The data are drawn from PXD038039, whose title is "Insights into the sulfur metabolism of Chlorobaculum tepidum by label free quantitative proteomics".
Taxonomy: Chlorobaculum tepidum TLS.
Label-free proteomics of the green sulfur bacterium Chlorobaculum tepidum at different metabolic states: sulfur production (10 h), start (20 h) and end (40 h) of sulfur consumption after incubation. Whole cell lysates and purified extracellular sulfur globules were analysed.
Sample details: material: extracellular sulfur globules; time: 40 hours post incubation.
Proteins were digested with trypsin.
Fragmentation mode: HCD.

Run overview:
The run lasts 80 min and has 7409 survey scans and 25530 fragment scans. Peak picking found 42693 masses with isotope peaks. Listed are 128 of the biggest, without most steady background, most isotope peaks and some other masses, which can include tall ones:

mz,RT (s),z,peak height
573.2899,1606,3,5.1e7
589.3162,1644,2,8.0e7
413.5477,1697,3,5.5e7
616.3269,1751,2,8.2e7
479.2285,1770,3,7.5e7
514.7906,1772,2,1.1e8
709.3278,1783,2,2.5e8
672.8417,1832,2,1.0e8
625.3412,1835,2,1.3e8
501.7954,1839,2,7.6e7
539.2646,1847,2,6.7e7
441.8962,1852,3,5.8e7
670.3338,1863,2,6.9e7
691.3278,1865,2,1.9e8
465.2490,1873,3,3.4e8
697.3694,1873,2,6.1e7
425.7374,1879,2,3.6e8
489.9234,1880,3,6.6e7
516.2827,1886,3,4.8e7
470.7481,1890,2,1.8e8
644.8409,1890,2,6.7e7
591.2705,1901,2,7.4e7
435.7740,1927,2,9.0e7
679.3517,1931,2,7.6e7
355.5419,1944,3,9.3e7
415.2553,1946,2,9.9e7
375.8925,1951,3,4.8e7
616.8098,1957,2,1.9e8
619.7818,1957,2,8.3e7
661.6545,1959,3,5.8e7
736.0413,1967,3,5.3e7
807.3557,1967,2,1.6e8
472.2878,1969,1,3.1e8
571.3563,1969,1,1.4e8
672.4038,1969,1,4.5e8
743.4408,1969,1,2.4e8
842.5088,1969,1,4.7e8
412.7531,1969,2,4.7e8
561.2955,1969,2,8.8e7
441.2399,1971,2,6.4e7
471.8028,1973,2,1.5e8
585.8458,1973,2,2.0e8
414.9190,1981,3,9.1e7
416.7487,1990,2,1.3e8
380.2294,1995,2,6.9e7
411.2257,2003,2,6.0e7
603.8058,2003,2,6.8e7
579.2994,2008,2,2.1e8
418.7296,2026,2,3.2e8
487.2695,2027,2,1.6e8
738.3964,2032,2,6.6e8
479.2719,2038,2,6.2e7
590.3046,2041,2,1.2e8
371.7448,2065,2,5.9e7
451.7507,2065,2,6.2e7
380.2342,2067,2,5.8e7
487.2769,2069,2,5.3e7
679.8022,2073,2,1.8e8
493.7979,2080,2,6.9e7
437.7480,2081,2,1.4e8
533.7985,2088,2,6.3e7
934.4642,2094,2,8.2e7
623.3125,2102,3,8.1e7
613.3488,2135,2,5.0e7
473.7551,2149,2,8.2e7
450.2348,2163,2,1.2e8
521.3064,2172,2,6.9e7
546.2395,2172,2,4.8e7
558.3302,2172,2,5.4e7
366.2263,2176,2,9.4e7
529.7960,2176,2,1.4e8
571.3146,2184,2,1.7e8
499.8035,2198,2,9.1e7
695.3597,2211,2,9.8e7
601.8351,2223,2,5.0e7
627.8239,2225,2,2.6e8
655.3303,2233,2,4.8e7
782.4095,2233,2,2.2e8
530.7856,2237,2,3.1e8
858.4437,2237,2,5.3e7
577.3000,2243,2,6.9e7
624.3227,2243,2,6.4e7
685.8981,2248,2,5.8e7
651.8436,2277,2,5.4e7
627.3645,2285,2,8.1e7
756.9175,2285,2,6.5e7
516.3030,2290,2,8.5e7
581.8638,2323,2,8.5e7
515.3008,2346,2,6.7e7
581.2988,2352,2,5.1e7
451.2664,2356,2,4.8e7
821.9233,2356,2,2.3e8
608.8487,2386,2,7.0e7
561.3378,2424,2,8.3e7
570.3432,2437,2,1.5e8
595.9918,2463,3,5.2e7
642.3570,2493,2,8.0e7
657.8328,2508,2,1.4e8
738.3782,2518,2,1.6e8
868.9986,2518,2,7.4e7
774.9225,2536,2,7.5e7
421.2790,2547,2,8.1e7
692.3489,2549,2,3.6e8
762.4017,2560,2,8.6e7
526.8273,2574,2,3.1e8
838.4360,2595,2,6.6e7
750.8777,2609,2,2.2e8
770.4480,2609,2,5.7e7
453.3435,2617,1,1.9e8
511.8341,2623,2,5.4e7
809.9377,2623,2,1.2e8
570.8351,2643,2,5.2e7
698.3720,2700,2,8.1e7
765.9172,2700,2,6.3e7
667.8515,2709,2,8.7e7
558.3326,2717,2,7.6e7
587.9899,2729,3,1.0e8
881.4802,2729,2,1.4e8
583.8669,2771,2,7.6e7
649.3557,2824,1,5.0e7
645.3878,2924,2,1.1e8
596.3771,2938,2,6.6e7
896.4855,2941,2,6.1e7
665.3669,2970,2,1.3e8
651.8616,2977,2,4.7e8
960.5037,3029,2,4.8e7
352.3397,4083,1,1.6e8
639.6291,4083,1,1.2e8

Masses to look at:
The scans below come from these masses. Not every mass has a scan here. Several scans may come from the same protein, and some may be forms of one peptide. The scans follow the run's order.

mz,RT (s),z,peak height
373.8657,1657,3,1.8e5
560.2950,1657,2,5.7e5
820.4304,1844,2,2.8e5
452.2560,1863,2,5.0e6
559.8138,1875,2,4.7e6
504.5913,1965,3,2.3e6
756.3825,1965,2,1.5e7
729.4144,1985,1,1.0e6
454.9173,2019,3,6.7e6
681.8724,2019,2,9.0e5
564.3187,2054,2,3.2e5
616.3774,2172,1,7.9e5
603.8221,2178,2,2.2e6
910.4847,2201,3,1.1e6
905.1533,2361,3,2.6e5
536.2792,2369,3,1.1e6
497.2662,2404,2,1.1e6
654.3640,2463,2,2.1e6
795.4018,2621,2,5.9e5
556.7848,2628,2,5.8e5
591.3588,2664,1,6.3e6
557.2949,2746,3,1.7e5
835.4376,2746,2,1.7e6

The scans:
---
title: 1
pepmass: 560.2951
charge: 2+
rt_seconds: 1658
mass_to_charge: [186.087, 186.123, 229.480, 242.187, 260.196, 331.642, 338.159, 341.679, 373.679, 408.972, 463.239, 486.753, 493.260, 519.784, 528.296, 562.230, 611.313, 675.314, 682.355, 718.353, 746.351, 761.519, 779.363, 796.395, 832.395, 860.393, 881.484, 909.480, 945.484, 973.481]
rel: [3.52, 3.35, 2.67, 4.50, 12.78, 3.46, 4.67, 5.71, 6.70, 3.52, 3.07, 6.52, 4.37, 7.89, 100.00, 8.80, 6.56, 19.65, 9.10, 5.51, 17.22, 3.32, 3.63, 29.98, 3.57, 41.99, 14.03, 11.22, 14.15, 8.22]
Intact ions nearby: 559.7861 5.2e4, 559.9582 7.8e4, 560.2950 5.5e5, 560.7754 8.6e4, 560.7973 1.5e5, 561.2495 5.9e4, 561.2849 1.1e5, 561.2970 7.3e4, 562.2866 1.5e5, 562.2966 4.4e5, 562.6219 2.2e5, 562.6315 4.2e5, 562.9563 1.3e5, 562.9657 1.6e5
Peak assignments: 260.196 y2 +IK, 562.230 b4, 675.314 b5 +L, 338.159 b5++, 746.351 b6 +A, 373.679 b6++, 860.393 b7 +N, 973.481 b8 +I, 242.187 y2-H2O, 611.313 b5-CH4SO, 682.355 b6-CH4SO, 796.395 b7-CH4SO, 909.480 b8-CH4SO, 718.353 a6, 832.395 a7, 945.484 a8, 528.296 prec-CH4SO++
Interpretation: REEM[Oxidation]LANIK, high, 99%

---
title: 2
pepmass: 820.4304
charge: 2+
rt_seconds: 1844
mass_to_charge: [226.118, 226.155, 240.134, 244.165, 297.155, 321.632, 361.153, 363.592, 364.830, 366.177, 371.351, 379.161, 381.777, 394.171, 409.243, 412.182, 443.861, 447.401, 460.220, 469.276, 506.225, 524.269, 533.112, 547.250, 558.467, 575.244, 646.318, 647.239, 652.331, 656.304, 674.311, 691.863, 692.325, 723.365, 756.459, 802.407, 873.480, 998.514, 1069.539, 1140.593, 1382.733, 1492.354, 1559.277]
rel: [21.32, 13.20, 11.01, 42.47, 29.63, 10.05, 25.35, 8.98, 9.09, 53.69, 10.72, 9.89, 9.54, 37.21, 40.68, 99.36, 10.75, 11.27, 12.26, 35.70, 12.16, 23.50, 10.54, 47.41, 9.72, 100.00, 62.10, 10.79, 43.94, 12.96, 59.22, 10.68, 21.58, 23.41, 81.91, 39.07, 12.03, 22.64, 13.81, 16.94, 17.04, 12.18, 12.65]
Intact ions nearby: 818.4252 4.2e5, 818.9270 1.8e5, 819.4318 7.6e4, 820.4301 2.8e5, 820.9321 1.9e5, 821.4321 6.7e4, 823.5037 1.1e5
Peak assignments: 244.165 y2 +PK, 469.276 y4 +PQ, 998.514 y9, 1069.539 y10 +A, 1140.593 y11 +A, 1382.733 y13 +IE, 691.863 y13++, 226.155 y2-H2O, 240.134 b2-H2O
Interpretation: KEIEAASAELEPQPK, fairly high, 90%

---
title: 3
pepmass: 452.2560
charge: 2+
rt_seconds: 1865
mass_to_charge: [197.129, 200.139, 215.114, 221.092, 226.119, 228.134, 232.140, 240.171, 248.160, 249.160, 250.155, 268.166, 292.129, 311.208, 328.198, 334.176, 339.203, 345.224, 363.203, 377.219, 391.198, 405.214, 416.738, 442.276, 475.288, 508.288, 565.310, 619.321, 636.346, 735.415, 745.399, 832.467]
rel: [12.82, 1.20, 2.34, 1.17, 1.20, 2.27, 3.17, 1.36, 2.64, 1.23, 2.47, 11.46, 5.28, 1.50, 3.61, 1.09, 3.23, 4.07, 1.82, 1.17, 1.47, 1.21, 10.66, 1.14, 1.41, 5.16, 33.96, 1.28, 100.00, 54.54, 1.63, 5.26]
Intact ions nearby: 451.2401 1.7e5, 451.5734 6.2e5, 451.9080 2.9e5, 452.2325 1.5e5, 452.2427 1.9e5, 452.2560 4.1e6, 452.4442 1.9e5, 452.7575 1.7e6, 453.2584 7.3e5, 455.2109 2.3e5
Peak assignments: 232.140 y2 +GR, 345.224 y3 +I, 508.288 y4 +Y, 565.310 y5 +G, 636.346 y6 +A, 735.415 y7 +V, 832.467 y8 +P, 416.738 y8++, 268.166 b3 +APV, 339.203 b4 +A, 215.114 y2-NH3, 328.198 y3-NH3, 619.321 y6-NH3, 250.155 b3-H2O, 240.171 a3, 311.208 a4, 197.129 internal PV, 221.092 internal GY, 228.134 internal VAG, 292.129 internal AGY, 334.176 internal GYI, 391.198 internal VAGY, 405.214 internal AGYI
Interpretation: APVAGYIGR, high, 99%

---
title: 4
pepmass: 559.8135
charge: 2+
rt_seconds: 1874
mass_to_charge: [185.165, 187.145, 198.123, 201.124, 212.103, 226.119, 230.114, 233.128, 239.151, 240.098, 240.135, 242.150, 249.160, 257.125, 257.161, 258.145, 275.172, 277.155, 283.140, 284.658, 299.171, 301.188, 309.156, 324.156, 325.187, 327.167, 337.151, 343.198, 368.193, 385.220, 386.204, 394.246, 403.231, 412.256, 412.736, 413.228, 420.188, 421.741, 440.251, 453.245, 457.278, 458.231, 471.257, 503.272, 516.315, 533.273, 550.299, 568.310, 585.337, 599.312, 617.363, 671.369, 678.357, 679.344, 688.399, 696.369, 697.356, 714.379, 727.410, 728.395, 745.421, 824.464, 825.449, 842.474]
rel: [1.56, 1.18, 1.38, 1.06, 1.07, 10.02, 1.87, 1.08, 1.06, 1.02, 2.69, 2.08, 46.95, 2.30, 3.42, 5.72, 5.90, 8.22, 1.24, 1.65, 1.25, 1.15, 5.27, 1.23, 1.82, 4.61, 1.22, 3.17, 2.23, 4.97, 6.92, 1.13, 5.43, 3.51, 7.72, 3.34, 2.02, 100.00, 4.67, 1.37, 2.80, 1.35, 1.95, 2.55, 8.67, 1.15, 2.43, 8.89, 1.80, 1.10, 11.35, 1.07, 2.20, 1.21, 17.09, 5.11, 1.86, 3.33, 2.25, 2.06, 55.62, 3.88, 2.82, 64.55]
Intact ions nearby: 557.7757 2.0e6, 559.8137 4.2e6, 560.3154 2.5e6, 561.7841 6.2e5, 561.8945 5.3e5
Peak assignments: 275.172 y2 +QK, 403.231 y3 +Q, 516.315 y4 +L, 617.363 y5 +T, 688.399 y6 +A, 745.421 y7 +G, 842.474 y8 +P, 421.741 y8++, 503.272 y9++ +Y, 277.155 b2 +LY, 257.161 y2-H2O, 258.145 y2-NH3, 385.220 y3-H2O, 386.204 y3-NH3, 671.369 y6-NH3, 727.410 y7-H2O, 728.395 y7-NH3, 824.464 y8-H2O, 825.449 y8-NH3, 412.736 y8-H2O++, 413.228 y8-NH3++, 249.160 a2, 212.103 internal GAT-H2O, 226.119 internal PGA, 230.114 internal GAT, 242.150 internal LQ, 257.125 internal QQ, 325.187 internal TLQ-H2O, 327.167 internal PGAT, 343.198 internal TLQ, 440.251 internal PGATL, 471.257 internal TLQQ, 568.310 internal PGATLQ
Interpretation: LYPGATLQQK, high, 99%

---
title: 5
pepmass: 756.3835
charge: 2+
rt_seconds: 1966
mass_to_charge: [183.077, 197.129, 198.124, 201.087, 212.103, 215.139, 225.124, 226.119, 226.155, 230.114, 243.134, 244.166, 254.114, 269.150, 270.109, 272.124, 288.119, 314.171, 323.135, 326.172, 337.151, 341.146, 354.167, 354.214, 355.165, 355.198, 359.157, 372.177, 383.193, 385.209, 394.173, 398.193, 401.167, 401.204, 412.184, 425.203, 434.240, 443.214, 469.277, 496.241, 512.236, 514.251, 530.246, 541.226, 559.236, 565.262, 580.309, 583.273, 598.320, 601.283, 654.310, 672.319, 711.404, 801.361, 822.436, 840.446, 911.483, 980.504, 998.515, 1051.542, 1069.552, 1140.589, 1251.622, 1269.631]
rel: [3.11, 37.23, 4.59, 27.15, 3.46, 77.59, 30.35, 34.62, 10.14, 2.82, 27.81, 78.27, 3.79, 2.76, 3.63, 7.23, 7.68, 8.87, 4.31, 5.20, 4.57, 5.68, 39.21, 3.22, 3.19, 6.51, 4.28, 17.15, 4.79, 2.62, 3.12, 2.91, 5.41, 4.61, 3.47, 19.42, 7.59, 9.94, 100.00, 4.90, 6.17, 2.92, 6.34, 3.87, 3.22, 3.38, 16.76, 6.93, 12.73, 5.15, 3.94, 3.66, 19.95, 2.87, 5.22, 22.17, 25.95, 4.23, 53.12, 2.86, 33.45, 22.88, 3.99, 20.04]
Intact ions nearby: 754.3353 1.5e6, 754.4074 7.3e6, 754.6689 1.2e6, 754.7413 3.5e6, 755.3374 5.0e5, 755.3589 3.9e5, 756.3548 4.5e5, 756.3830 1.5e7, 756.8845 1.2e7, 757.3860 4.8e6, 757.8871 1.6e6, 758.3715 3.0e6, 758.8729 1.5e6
Compared with scan 2, this peptide measures about 128.09 Da lighter. Recurring here: scan 2's y2, y4, y9, y10 and y11.
Peak assignments: 244.166 y2 +PK, 469.277 y4 +PQ, 598.320 y5 +E, 711.404 y6 +L, 840.446 y7 +E, 911.483 y8 +A, 998.515 y9 +S, 1069.552 y10 +A, 1140.589 y11 +A, 1269.631 y12 +E, 243.134 b2 +EI, 372.177 b3 +E, 443.214 b4 +A, 514.251 b5 +A, 601.283 b6 +S, 672.319 b7 +A, 801.361 b8 +E, 226.155 y2-H2O, 354.214 y3-H2O, 355.198 y3-NH3, 580.309 y5-H2O, 822.436 y7-H2O, 980.504 y9-H2O, 1051.542 y10-H2O, 1251.622 y12-H2O, 225.124 b2-H2O, 354.167 b3-H2O, 425.203 b4-H2O, 496.241 b5-H2O, 583.273 b6-H2O, 654.310 b7-H2O, 215.139 a2, 183.077 internal EA-H2O, 198.124 internal PQ-CO, 201.087 internal EA, 212.103 internal AAS-H2O, 226.119 internal PQ, 230.114 internal AAS, 254.114 internal EAA-H2O, 270.109 internal SAE-H2O, 272.124 internal EAA, 288.119 internal SAE, 314.171 internal IEA, 359.157 internal EAAS, 385.209 internal IEAA, 401.204 internal SAEL
Interpretation: EIEAASAELEPQPK, high, 99%

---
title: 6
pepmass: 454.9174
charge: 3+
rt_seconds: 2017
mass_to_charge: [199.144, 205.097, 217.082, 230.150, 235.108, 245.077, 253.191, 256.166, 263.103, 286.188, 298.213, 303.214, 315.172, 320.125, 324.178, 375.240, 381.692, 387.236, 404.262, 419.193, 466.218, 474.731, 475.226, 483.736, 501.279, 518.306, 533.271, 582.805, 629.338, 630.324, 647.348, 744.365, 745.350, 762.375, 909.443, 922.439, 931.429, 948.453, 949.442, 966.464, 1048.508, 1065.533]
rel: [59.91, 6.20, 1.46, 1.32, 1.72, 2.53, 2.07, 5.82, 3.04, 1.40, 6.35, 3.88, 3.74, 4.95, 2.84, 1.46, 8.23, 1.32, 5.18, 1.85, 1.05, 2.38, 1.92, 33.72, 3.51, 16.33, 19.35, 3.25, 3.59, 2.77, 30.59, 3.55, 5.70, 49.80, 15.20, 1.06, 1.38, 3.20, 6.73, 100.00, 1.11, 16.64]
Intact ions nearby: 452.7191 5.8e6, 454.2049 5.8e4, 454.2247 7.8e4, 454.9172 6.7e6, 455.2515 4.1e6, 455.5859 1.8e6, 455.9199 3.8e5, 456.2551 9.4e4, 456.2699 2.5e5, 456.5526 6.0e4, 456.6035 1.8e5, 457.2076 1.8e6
Peak assignments: 303.214 y2 +KR, 404.262 y3 +T, 518.306 y4 +N, 647.348 y5 +E, 324.178 y5++, 762.375 y6 +D, 381.692 y6++, 909.443 y7 +F, 966.464 y8 +G, 483.736 y8++, 1065.533 y9 +V, 533.271 y9++, 582.805 y10++ +V, 199.144 b2 +VV, 298.213 b3 +V, 286.188 y2-NH3, 387.236 y3-NH3, 501.279 y4-NH3, 629.338 y5-H2O, 630.324 y5-NH3, 315.172 y5-H2O++, 744.365 y6-H2O, 745.350 y6-NH3, 948.453 y8-H2O, 949.442 y8-NH3, 474.731 y8-H2O++, 475.226 y8-NH3++, 1048.508 y9-NH3, 205.097 internal GF, 217.082 internal DE-CO, 230.150 internal TK, 235.108 internal FD-CO, 245.077 internal DE, 256.166 internal VVG, 263.103 internal FD, 320.125 internal GFD, 419.193 internal VGFD
Interpretation: VVVVGFDENTKR, high, 99%

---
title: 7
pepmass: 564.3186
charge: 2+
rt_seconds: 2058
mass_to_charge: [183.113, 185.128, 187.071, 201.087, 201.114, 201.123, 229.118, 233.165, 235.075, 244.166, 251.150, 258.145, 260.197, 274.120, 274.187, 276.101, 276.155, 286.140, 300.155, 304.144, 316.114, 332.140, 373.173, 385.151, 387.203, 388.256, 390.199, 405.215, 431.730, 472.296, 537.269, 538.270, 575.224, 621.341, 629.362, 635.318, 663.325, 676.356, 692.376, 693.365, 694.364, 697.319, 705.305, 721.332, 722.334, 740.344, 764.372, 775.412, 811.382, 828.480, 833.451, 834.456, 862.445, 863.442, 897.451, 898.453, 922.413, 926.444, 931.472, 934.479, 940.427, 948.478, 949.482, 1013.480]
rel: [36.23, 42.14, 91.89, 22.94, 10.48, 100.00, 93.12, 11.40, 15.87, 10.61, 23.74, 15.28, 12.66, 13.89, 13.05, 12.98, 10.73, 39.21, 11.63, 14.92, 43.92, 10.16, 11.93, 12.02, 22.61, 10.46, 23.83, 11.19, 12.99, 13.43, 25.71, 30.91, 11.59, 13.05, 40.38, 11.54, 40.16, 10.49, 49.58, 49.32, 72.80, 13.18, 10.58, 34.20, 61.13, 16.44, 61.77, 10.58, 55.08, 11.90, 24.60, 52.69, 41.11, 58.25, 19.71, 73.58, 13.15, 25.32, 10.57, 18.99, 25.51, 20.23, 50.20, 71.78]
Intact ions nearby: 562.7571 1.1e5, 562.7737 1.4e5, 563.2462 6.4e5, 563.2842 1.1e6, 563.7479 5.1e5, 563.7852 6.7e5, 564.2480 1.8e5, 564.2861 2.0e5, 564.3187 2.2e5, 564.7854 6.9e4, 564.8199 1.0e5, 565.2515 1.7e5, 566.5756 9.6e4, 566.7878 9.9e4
Peak assignments: 244.166 y2 +PK, 828.480 y8, 229.118 b2 +VE, 300.155 b3 +A, 201.123 a2
Interpretation: VEALEAAVTPK, fairly high, 90%
Probably mixed in: IDGFGTM[Oxidation]QLK [z=2] - 260.197 y2, 286.140 b3, 388.256 y3, 693.365 y6, 897.451 y8

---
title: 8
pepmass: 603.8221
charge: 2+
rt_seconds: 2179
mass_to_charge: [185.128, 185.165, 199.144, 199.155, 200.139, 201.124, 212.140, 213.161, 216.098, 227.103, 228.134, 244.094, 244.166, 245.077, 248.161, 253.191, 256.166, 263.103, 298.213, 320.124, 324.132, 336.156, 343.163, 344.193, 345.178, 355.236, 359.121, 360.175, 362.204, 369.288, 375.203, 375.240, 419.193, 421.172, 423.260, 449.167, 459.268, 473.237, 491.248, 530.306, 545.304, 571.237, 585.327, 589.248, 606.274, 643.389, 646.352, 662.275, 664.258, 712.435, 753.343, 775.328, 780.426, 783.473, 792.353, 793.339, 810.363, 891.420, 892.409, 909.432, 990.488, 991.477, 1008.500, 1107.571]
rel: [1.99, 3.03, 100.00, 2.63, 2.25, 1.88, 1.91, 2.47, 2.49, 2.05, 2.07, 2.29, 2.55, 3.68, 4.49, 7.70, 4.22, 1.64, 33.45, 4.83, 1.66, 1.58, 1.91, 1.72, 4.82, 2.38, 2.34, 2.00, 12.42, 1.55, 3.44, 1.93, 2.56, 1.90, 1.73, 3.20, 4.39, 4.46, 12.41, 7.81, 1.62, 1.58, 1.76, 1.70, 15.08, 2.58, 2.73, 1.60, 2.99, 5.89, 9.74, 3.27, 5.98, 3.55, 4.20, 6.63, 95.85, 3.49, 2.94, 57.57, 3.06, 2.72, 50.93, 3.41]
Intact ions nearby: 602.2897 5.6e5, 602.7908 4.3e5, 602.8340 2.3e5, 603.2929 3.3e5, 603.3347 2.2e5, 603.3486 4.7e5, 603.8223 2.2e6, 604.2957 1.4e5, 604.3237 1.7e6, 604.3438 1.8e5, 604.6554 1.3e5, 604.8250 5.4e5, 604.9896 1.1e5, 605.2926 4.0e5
Compared with scan 6, the neutral mass is about 156.10 Da lighter. Shared peaks include that scan's b2 and b3. Shifted by that mass: scan 6's y3 to 248.161 (y2 here), y4 to 362.204 (y3 here), y5 to 491.248 (y4 here), y6 to 606.274 (y5 here), y7 to 753.343 (y6 here).
Peak assignments: 248.161 y2 +TK, 362.204 y3 +N, 491.248 y4 +E, 606.274 y5 +D, 753.343 y6 +F, 810.363 y7 +G, 909.432 y8 +V, 1008.500 y9 +V, 1107.571 y10 +V, 199.144 b2 +VV, 298.213 b3 +V, 344.193 y3-H2O, 345.178 y3-NH3, 473.237 y4-H2O, 589.248 y5-NH3, 792.353 y7-H2O, 793.339 y7-NH3, 891.420 y8-H2O, 892.409 y8-NH3, 990.488 y9-H2O, 991.477 y9-NH3, 216.098 internal NT, 244.094 internal EN, 245.077 internal DE, 256.166 internal VVG, 263.103 internal FD, 320.124 internal GFD, 355.236 internal VVVG, 359.121 internal DEN, 419.193 internal VGFD, 449.167 internal GFDE
Interpretation: VVVVGFDENTK, high, 99%

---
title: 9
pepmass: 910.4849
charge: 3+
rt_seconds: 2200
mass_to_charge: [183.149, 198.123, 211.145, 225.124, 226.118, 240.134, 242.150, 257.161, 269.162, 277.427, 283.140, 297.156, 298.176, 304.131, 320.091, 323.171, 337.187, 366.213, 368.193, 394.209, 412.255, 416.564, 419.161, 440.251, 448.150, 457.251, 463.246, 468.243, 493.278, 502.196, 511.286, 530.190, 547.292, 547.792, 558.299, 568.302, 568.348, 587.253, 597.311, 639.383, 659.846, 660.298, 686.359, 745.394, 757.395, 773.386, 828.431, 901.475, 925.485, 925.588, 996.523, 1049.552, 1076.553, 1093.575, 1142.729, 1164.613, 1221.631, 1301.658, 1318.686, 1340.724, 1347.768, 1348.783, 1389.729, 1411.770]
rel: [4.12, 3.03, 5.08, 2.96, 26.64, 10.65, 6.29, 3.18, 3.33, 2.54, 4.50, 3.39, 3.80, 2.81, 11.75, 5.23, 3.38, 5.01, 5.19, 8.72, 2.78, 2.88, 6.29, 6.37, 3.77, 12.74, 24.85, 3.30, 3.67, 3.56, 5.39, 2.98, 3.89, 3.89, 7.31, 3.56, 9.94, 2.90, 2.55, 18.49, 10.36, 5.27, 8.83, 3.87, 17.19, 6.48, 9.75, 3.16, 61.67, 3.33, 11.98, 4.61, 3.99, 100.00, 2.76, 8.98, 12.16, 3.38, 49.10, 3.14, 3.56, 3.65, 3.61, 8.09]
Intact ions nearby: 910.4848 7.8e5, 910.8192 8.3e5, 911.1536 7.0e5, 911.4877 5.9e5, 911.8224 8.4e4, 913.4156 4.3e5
Peak assignments: 457.251 y4, 558.299 y5 +T, 686.359 y6 +Q, 757.395 y7 +A, 828.431 y8 +A, 925.485 y9 +P, 463.246 y9++, 996.523 y10 +A, 1093.575 y11 +P, 547.292 y11++, 1164.613 y12 +A, 1221.631 y13 +G, 1318.686 y14 +P, 659.846 y14++, 1389.729 y15 +A, 242.150 b2 +LQ, 660.298 b6, 773.386 b7 +I, 901.475 b8 +K, 1340.724 b13, 1411.770 b14 +A, 1076.553 y11-NH3, 1301.658 y14-NH3, 225.124 b2-NH3, 1347.768 b14-CH4SO, 745.394 a7, 183.149 internal PL-CO, 211.145 internal PL, 226.118 internal APG, 240.134 internal AAP, 283.140 internal PNA, 297.156 internal AAPG, 298.176 internal PLS, 304.131 internal GM[Oxidation]V, 320.091 internal DGM[Oxidation], 323.171 internal PGAP, 337.187 internal APAP, 368.193 internal PAAQ, 394.209 internal PGAPA, 419.161 internal DGM[Oxidation]V, 440.251 internal PLSAA, 448.150 internal QDGM[Oxidation], 511.286 internal PLSAAA, 547.792 y11++ isotope, 1348.783 b14-CH4SO isotope
Interpretation: LQDGM[Oxidation]VIKPLSAAAPGAPAPAAQTPNAR, high, 99%

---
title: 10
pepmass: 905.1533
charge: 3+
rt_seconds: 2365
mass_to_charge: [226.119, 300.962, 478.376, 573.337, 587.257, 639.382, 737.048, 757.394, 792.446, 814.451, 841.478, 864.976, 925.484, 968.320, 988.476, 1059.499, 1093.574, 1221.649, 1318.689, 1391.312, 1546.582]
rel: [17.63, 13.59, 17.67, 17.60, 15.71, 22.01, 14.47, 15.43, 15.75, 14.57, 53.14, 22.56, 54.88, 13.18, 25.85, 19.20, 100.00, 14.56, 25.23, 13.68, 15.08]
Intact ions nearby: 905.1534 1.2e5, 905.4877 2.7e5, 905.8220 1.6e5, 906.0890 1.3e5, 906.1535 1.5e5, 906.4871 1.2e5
Against scan 9, this peptide measures about 15.99 Da lighter. The peaks in common include that scan's y9, y11, y13 and y14. Moved by the same mass: that scan's b7 to 757.394.
Peak assignments: 925.484 y9, 1093.574 y11 +PA, 1221.649 y13 +GA, 1318.689 y14 +P, 757.394 b7, 226.119 internal APG
Interpretation: LQDGMVIKPLSAAAPGAPAPAAQTPNAR, low, 60%

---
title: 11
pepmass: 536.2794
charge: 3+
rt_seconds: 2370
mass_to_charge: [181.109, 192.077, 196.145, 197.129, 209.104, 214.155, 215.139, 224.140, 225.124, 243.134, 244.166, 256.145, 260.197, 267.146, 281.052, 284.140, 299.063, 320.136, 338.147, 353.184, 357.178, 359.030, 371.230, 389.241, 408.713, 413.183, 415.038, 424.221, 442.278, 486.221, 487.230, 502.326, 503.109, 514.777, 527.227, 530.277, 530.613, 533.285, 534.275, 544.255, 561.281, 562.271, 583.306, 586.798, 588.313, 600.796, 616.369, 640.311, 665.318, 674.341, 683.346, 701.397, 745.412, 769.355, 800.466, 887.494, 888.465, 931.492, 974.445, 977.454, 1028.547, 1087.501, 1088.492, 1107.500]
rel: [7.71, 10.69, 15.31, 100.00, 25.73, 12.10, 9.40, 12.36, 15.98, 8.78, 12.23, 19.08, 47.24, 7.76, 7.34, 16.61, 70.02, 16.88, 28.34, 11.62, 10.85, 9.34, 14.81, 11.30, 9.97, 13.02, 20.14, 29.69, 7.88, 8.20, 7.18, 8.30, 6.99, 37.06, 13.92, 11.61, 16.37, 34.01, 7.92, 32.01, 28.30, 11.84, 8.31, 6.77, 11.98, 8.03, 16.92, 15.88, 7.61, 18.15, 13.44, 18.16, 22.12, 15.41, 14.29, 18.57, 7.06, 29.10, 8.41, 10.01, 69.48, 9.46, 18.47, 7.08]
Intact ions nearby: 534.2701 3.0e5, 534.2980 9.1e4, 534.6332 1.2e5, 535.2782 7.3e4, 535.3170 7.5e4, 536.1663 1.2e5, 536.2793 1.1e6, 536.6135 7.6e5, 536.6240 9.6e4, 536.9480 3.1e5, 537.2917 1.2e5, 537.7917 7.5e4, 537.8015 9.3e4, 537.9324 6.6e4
Peak assignments: 260.197 y2 +IK, 389.241 y3 +E, 502.326 y4 +I, 616.369 y5 +N, 745.412 y6 +E, 931.492 y7 +W, 1028.547 y8 +P, 514.777 y8++, 583.306 y9++ +H, 683.346 y11++ +EA, 371.230 y3-H2O, 674.341 y11-H2O++, 224.140 b2-H2O, 225.124 b2-NH3, 353.184 b3-H2O, 424.221 b4-H2O, 561.281 b5-H2O, 974.445 b8-NH3, 487.230 b8-H2O++, 1087.501 b9-H2O, 1088.492 b9-NH3, 544.255 b9-H2O++, 600.796 b10-H2O++, 665.318 b11-H2O++, 214.155 a2, 530.277 prec-H2O+++, 181.109 internal AH-CO, 209.104 internal AH, 215.139 internal LE-CO, 243.134 internal LE, 256.145 internal PW-CO, 284.140 internal PW, 320.136 internal EAH-H2O, 338.147 internal EAH, 357.178 internal ENI, 413.183 internal PWE, 486.221 internal ENIE, 527.227 internal PWEN, 640.311 internal PWENI, 769.355 internal PWENIE, 530.613 prec-H2O+++ isotope
Interpretation: QLEAHPWENIEIK, high, 99%

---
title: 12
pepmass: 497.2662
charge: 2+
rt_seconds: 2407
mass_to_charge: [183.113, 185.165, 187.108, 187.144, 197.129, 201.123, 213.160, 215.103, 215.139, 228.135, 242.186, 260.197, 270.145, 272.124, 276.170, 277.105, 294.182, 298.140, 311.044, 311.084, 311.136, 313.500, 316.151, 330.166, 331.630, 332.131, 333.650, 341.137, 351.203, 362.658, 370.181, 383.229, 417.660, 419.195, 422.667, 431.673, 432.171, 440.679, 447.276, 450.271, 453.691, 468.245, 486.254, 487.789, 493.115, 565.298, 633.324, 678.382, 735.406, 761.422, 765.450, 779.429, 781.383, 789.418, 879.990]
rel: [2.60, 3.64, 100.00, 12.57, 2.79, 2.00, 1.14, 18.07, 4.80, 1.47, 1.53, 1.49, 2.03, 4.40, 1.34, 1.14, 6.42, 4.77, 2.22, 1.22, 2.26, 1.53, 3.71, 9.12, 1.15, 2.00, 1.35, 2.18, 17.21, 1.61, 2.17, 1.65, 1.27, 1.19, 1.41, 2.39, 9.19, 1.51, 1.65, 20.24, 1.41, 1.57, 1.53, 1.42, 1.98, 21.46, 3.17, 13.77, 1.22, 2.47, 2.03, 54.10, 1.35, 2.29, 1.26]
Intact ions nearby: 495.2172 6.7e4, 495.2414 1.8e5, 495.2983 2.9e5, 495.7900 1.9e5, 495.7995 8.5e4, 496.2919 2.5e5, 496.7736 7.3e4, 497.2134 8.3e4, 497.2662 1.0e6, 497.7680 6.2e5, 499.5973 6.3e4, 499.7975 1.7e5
Peak assignments: 294.182 y2 +FK, 351.203 y3 +G, 450.271 y4 +V, 565.298 y5 +D, 678.382 y6 +I, 779.429 y7 +T, 215.103 b2 +DV, 316.151 b3 +T, 276.170 y2-H2O, 761.422 y7-H2O, 298.140 b3-H2O, 187.108 a2, 183.113 internal VT-H2O, 187.144 internal TI-CO, 197.129 internal TI-H2O, 201.123 internal VT, 215.139 internal TI, 272.124 internal DVG, 330.166 internal TID, 419.195 internal DVGF
Interpretation: DVTIDVGFK, high, 99%

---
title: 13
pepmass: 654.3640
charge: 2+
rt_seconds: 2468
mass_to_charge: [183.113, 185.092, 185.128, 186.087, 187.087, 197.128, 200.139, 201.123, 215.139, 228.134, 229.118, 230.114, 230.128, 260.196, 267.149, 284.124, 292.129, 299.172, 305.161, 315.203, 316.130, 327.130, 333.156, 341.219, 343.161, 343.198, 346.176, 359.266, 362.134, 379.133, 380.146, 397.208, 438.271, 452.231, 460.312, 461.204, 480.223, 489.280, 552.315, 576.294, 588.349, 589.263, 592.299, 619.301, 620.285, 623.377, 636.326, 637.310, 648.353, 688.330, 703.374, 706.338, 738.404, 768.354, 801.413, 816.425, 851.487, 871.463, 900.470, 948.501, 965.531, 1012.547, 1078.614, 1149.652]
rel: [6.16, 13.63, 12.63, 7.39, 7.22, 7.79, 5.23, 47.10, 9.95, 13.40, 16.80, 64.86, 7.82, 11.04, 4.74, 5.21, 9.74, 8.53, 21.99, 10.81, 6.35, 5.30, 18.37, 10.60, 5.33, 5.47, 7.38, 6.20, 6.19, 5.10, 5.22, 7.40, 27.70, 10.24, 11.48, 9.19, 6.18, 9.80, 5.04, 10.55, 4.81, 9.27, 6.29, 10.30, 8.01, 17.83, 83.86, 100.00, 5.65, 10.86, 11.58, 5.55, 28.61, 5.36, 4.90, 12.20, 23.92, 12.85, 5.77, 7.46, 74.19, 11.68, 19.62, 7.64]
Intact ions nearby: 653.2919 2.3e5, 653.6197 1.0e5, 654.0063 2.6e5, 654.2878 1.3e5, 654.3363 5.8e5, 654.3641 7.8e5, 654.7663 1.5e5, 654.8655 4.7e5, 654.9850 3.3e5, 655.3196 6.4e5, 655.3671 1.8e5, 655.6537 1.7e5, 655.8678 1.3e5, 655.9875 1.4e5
Peak assignments: 260.196 y2 +IK, 359.266 y3 +V, 460.312 y4 +T, 623.377 y5 +Y, 738.404 y6 +D, 851.487 y7 +L, 965.531 y8 +N, 1078.614 y9 +I, 1149.652 y10 +A, 230.114 b3 +SAA, 343.198 b4 +I, 948.501 y8-NH3, 552.315 b6-H2O, 315.203 a4, 299.172 internal AIN, 341.219 internal INL, 343.161 internal NLD, 362.134 internal DYT-H2O, 380.146 internal DYT
Interpretation: SAAINLDYTVIK, high, 99%

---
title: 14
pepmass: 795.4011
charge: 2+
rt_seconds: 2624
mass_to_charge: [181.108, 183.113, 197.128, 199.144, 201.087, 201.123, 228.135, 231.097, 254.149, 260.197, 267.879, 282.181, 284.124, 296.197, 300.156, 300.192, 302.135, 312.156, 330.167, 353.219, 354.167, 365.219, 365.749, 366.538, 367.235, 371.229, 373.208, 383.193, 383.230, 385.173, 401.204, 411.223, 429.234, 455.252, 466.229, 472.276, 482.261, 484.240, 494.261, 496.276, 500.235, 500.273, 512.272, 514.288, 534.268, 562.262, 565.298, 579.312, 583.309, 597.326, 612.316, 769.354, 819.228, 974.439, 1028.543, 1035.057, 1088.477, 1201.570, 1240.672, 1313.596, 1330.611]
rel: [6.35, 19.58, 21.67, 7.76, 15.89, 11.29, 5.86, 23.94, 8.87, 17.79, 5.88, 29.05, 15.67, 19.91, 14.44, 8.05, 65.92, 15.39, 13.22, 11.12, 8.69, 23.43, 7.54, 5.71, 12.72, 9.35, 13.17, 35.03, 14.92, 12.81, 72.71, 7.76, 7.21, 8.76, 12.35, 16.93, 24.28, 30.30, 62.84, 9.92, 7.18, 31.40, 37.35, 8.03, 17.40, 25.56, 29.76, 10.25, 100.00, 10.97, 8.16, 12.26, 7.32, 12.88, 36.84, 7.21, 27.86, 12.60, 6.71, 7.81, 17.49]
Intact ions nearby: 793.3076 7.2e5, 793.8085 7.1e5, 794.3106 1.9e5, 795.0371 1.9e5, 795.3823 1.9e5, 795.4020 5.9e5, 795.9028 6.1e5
Compared with scan 11, this peptide measures about 17.03 Da lighter. Recurring here: scan 11's y2, y8 and y9++.
Peak assignments: 260.197 y2 +IK, 373.208 y6++, 1028.543 y8 +PW, 583.309 y9++ +H, 354.167 b3 +[Gln->pyro-Glu]-QLE, 562.262 b5 +AH, 974.439 b8 +PWE, 1088.477 b9 +N, 1201.570 b10 +I, 1330.611 b11 +E, 371.229 y3-H2O, 1313.596 b11-NH3, 197.128 a2, 534.268 a5, 769.354 internal PWENIE
Interpretation: [Gln->pyro-Glu]-QLEAHPWENIEIK, high, 99%

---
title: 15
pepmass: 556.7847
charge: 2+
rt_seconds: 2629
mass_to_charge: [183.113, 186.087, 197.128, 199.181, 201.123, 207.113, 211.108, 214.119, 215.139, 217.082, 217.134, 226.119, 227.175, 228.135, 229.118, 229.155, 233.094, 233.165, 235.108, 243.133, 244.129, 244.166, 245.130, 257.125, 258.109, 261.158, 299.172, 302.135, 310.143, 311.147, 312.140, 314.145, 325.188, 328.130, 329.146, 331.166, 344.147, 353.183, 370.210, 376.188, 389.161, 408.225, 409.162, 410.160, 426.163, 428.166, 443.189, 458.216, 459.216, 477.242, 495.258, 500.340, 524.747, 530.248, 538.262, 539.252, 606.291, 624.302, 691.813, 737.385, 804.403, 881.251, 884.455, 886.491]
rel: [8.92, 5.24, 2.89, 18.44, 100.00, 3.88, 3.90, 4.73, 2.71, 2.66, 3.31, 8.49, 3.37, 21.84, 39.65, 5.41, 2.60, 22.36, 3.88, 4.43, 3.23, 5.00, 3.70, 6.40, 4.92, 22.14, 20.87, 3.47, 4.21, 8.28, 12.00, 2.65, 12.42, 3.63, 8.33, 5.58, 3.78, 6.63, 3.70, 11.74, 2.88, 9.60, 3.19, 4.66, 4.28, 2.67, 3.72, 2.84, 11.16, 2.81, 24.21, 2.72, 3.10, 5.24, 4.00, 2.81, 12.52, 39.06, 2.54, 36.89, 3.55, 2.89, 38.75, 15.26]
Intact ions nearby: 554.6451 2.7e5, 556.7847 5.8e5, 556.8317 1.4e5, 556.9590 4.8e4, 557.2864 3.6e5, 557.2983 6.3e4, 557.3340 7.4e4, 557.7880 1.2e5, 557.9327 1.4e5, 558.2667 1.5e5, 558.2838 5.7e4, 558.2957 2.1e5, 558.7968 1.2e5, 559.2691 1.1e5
Peak assignments: 261.158 y2 +NK, 408.225 y3 +F, 495.258 y4 +S, 624.302 y5 +E, 737.385 y6 +I, 884.455 y7 +F, 229.118 b2 +DL, 376.188 b3 +F, 244.129 y2-NH3, 477.242 y4-H2O, 606.291 y5-H2O, 211.108 b2-H2O, 201.123 a2, 207.113 internal SF-CO, 215.139 internal IE-CO, 217.082 internal ES, 235.108 internal SF, 243.133 internal IE
Interpretation: DLFIESFNK, high, 99%

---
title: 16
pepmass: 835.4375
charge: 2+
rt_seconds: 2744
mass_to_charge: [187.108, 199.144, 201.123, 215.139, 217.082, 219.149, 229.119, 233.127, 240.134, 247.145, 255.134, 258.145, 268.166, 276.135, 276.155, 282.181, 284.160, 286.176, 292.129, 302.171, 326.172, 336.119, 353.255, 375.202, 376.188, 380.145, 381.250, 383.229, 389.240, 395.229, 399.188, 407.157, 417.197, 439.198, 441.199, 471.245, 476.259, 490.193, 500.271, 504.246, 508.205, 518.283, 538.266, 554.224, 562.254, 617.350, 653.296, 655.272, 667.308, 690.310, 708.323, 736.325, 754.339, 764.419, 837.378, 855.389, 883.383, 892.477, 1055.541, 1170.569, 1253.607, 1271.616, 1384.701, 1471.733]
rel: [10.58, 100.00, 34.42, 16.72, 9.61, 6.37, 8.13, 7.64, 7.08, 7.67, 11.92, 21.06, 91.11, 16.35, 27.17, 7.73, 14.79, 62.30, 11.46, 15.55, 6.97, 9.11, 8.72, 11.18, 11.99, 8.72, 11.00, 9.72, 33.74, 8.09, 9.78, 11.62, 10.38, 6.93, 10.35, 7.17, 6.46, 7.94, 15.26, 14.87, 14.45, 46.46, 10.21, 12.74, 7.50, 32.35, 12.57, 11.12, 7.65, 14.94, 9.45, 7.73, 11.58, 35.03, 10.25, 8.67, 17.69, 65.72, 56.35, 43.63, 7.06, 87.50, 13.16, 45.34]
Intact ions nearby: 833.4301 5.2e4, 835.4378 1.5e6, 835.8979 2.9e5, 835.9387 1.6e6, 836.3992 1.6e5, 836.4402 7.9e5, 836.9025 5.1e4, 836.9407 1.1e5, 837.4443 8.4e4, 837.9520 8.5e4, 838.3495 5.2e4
Peak assignments: 276.155 y2 +EK, 389.240 y3 +I, 518.283 y4 +E, 617.350 y5 +V, 764.419 y6 +F, 892.477 y8 +GA, 1055.541 y9 +Y, 1170.569 y10 +D, 1271.616 y11 +T, 1384.701 y12 +I, 1471.733 y13 +S, 199.144 b2 +VV, 286.176 b3 +S, 258.145 y2-H2O, 500.271 y4-H2O, 1253.607 y11-H2O, 268.166 b3-H2O, 381.250 b4-H2O, 187.108 internal VS, 201.123 internal SI, 215.139 internal IT, 217.082 internal TD, 219.149 internal FV-CO, 229.119 internal VE, 247.145 internal FV, 276.135 internal GAF, 284.160 internal SIT-H2O, 292.129 internal YGA, 302.171 internal SIT, 336.119 internal DYG, 375.202 internal GAFV, 376.188 internal FVE, 380.145 internal TDY, 407.157 internal DYGA, 417.197 internal SITD, 439.198 internal YGAF, 471.245 internal VEIE
Interpretation: VVSITDYGAFVEIEK, high, 99%

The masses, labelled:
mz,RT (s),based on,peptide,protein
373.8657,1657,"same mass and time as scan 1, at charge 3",REEM[Oxidation]LANIK,rpsA
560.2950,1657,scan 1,REEM[Oxidation]LANIK,rpsA
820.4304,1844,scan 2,KEIEAASAELEPQPK,rpsA
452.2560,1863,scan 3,APVAGYIGR,"Multidrug resistance protein, AcrA/AcrE family (Q8KCW9)"
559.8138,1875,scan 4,LYPGATLQQK,"Multidrug resistance protein, AcrA/AcrE family (Q8KCW9)"
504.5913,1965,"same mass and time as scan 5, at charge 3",EIEAASAELEPQPK,rpsA
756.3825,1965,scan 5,EIEAASAELEPQPK,rpsA
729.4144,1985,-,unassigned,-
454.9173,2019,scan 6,VVVVGFDENTKR,rpsA
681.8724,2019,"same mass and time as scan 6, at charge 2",VVVVGFDENTKR,rpsA
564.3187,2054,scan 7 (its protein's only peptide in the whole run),VEALEAAVTPK,aspC-2 (rests on one peptide)
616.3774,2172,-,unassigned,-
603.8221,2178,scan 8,VVVVGFDENTK,rpsA
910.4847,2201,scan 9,LQDGM[Oxidation]VIKPLSAAAPGAPAPAAQTPNAR,"Multidrug resistance protein, AcrA/AcrE family (Q8KCW9)"
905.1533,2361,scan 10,LQDGMVIKPLSAAAPGAPAPAAQTPNAR (uncertain),"Multidrug resistance protein, AcrA/AcrE family (Q8KCW9), if the peptide is right"
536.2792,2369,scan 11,QLEAHPWENIEIK,rpsA
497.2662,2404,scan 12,DVTIDVGFK,rpsA
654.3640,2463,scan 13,SAAINLDYTVIK,"Multidrug resistance protein, AcrA/AcrE family (Q8KCW9)"
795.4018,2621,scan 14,[Gln->pyro-Glu]-QLEAHPWENIEIK,rpsA
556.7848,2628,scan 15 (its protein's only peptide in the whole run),DLFIESFNK,"CRISPR-associated protein, CT1974 family (Q8KB24) (rests on one peptide)"
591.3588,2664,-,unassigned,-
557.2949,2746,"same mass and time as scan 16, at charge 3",VVSITDYGAFVEIEK,rpsA
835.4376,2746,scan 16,VVSITDYGAFVEIEK,rpsA

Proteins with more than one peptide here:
- Scans 1, 2, 5, 6, 8, 11, 12, 14 and 16: 8 peptides of 30S ribosomal protein S1 (rpsA, Q8KFN4). These scans cover residues 29-37, 173-181, 234-245, 252-264, 275-289 and 534-548 of its 550 residues.
- Scans 3, 4, 9 and 13: 4 peptides of Multidrug resistance protein, AcrA/AcrE family (CT1288, Q8KCW9). These scans cover residues 169-189, 232-241 and 369-396 of its 396 residues. Scan 10 may belong here too.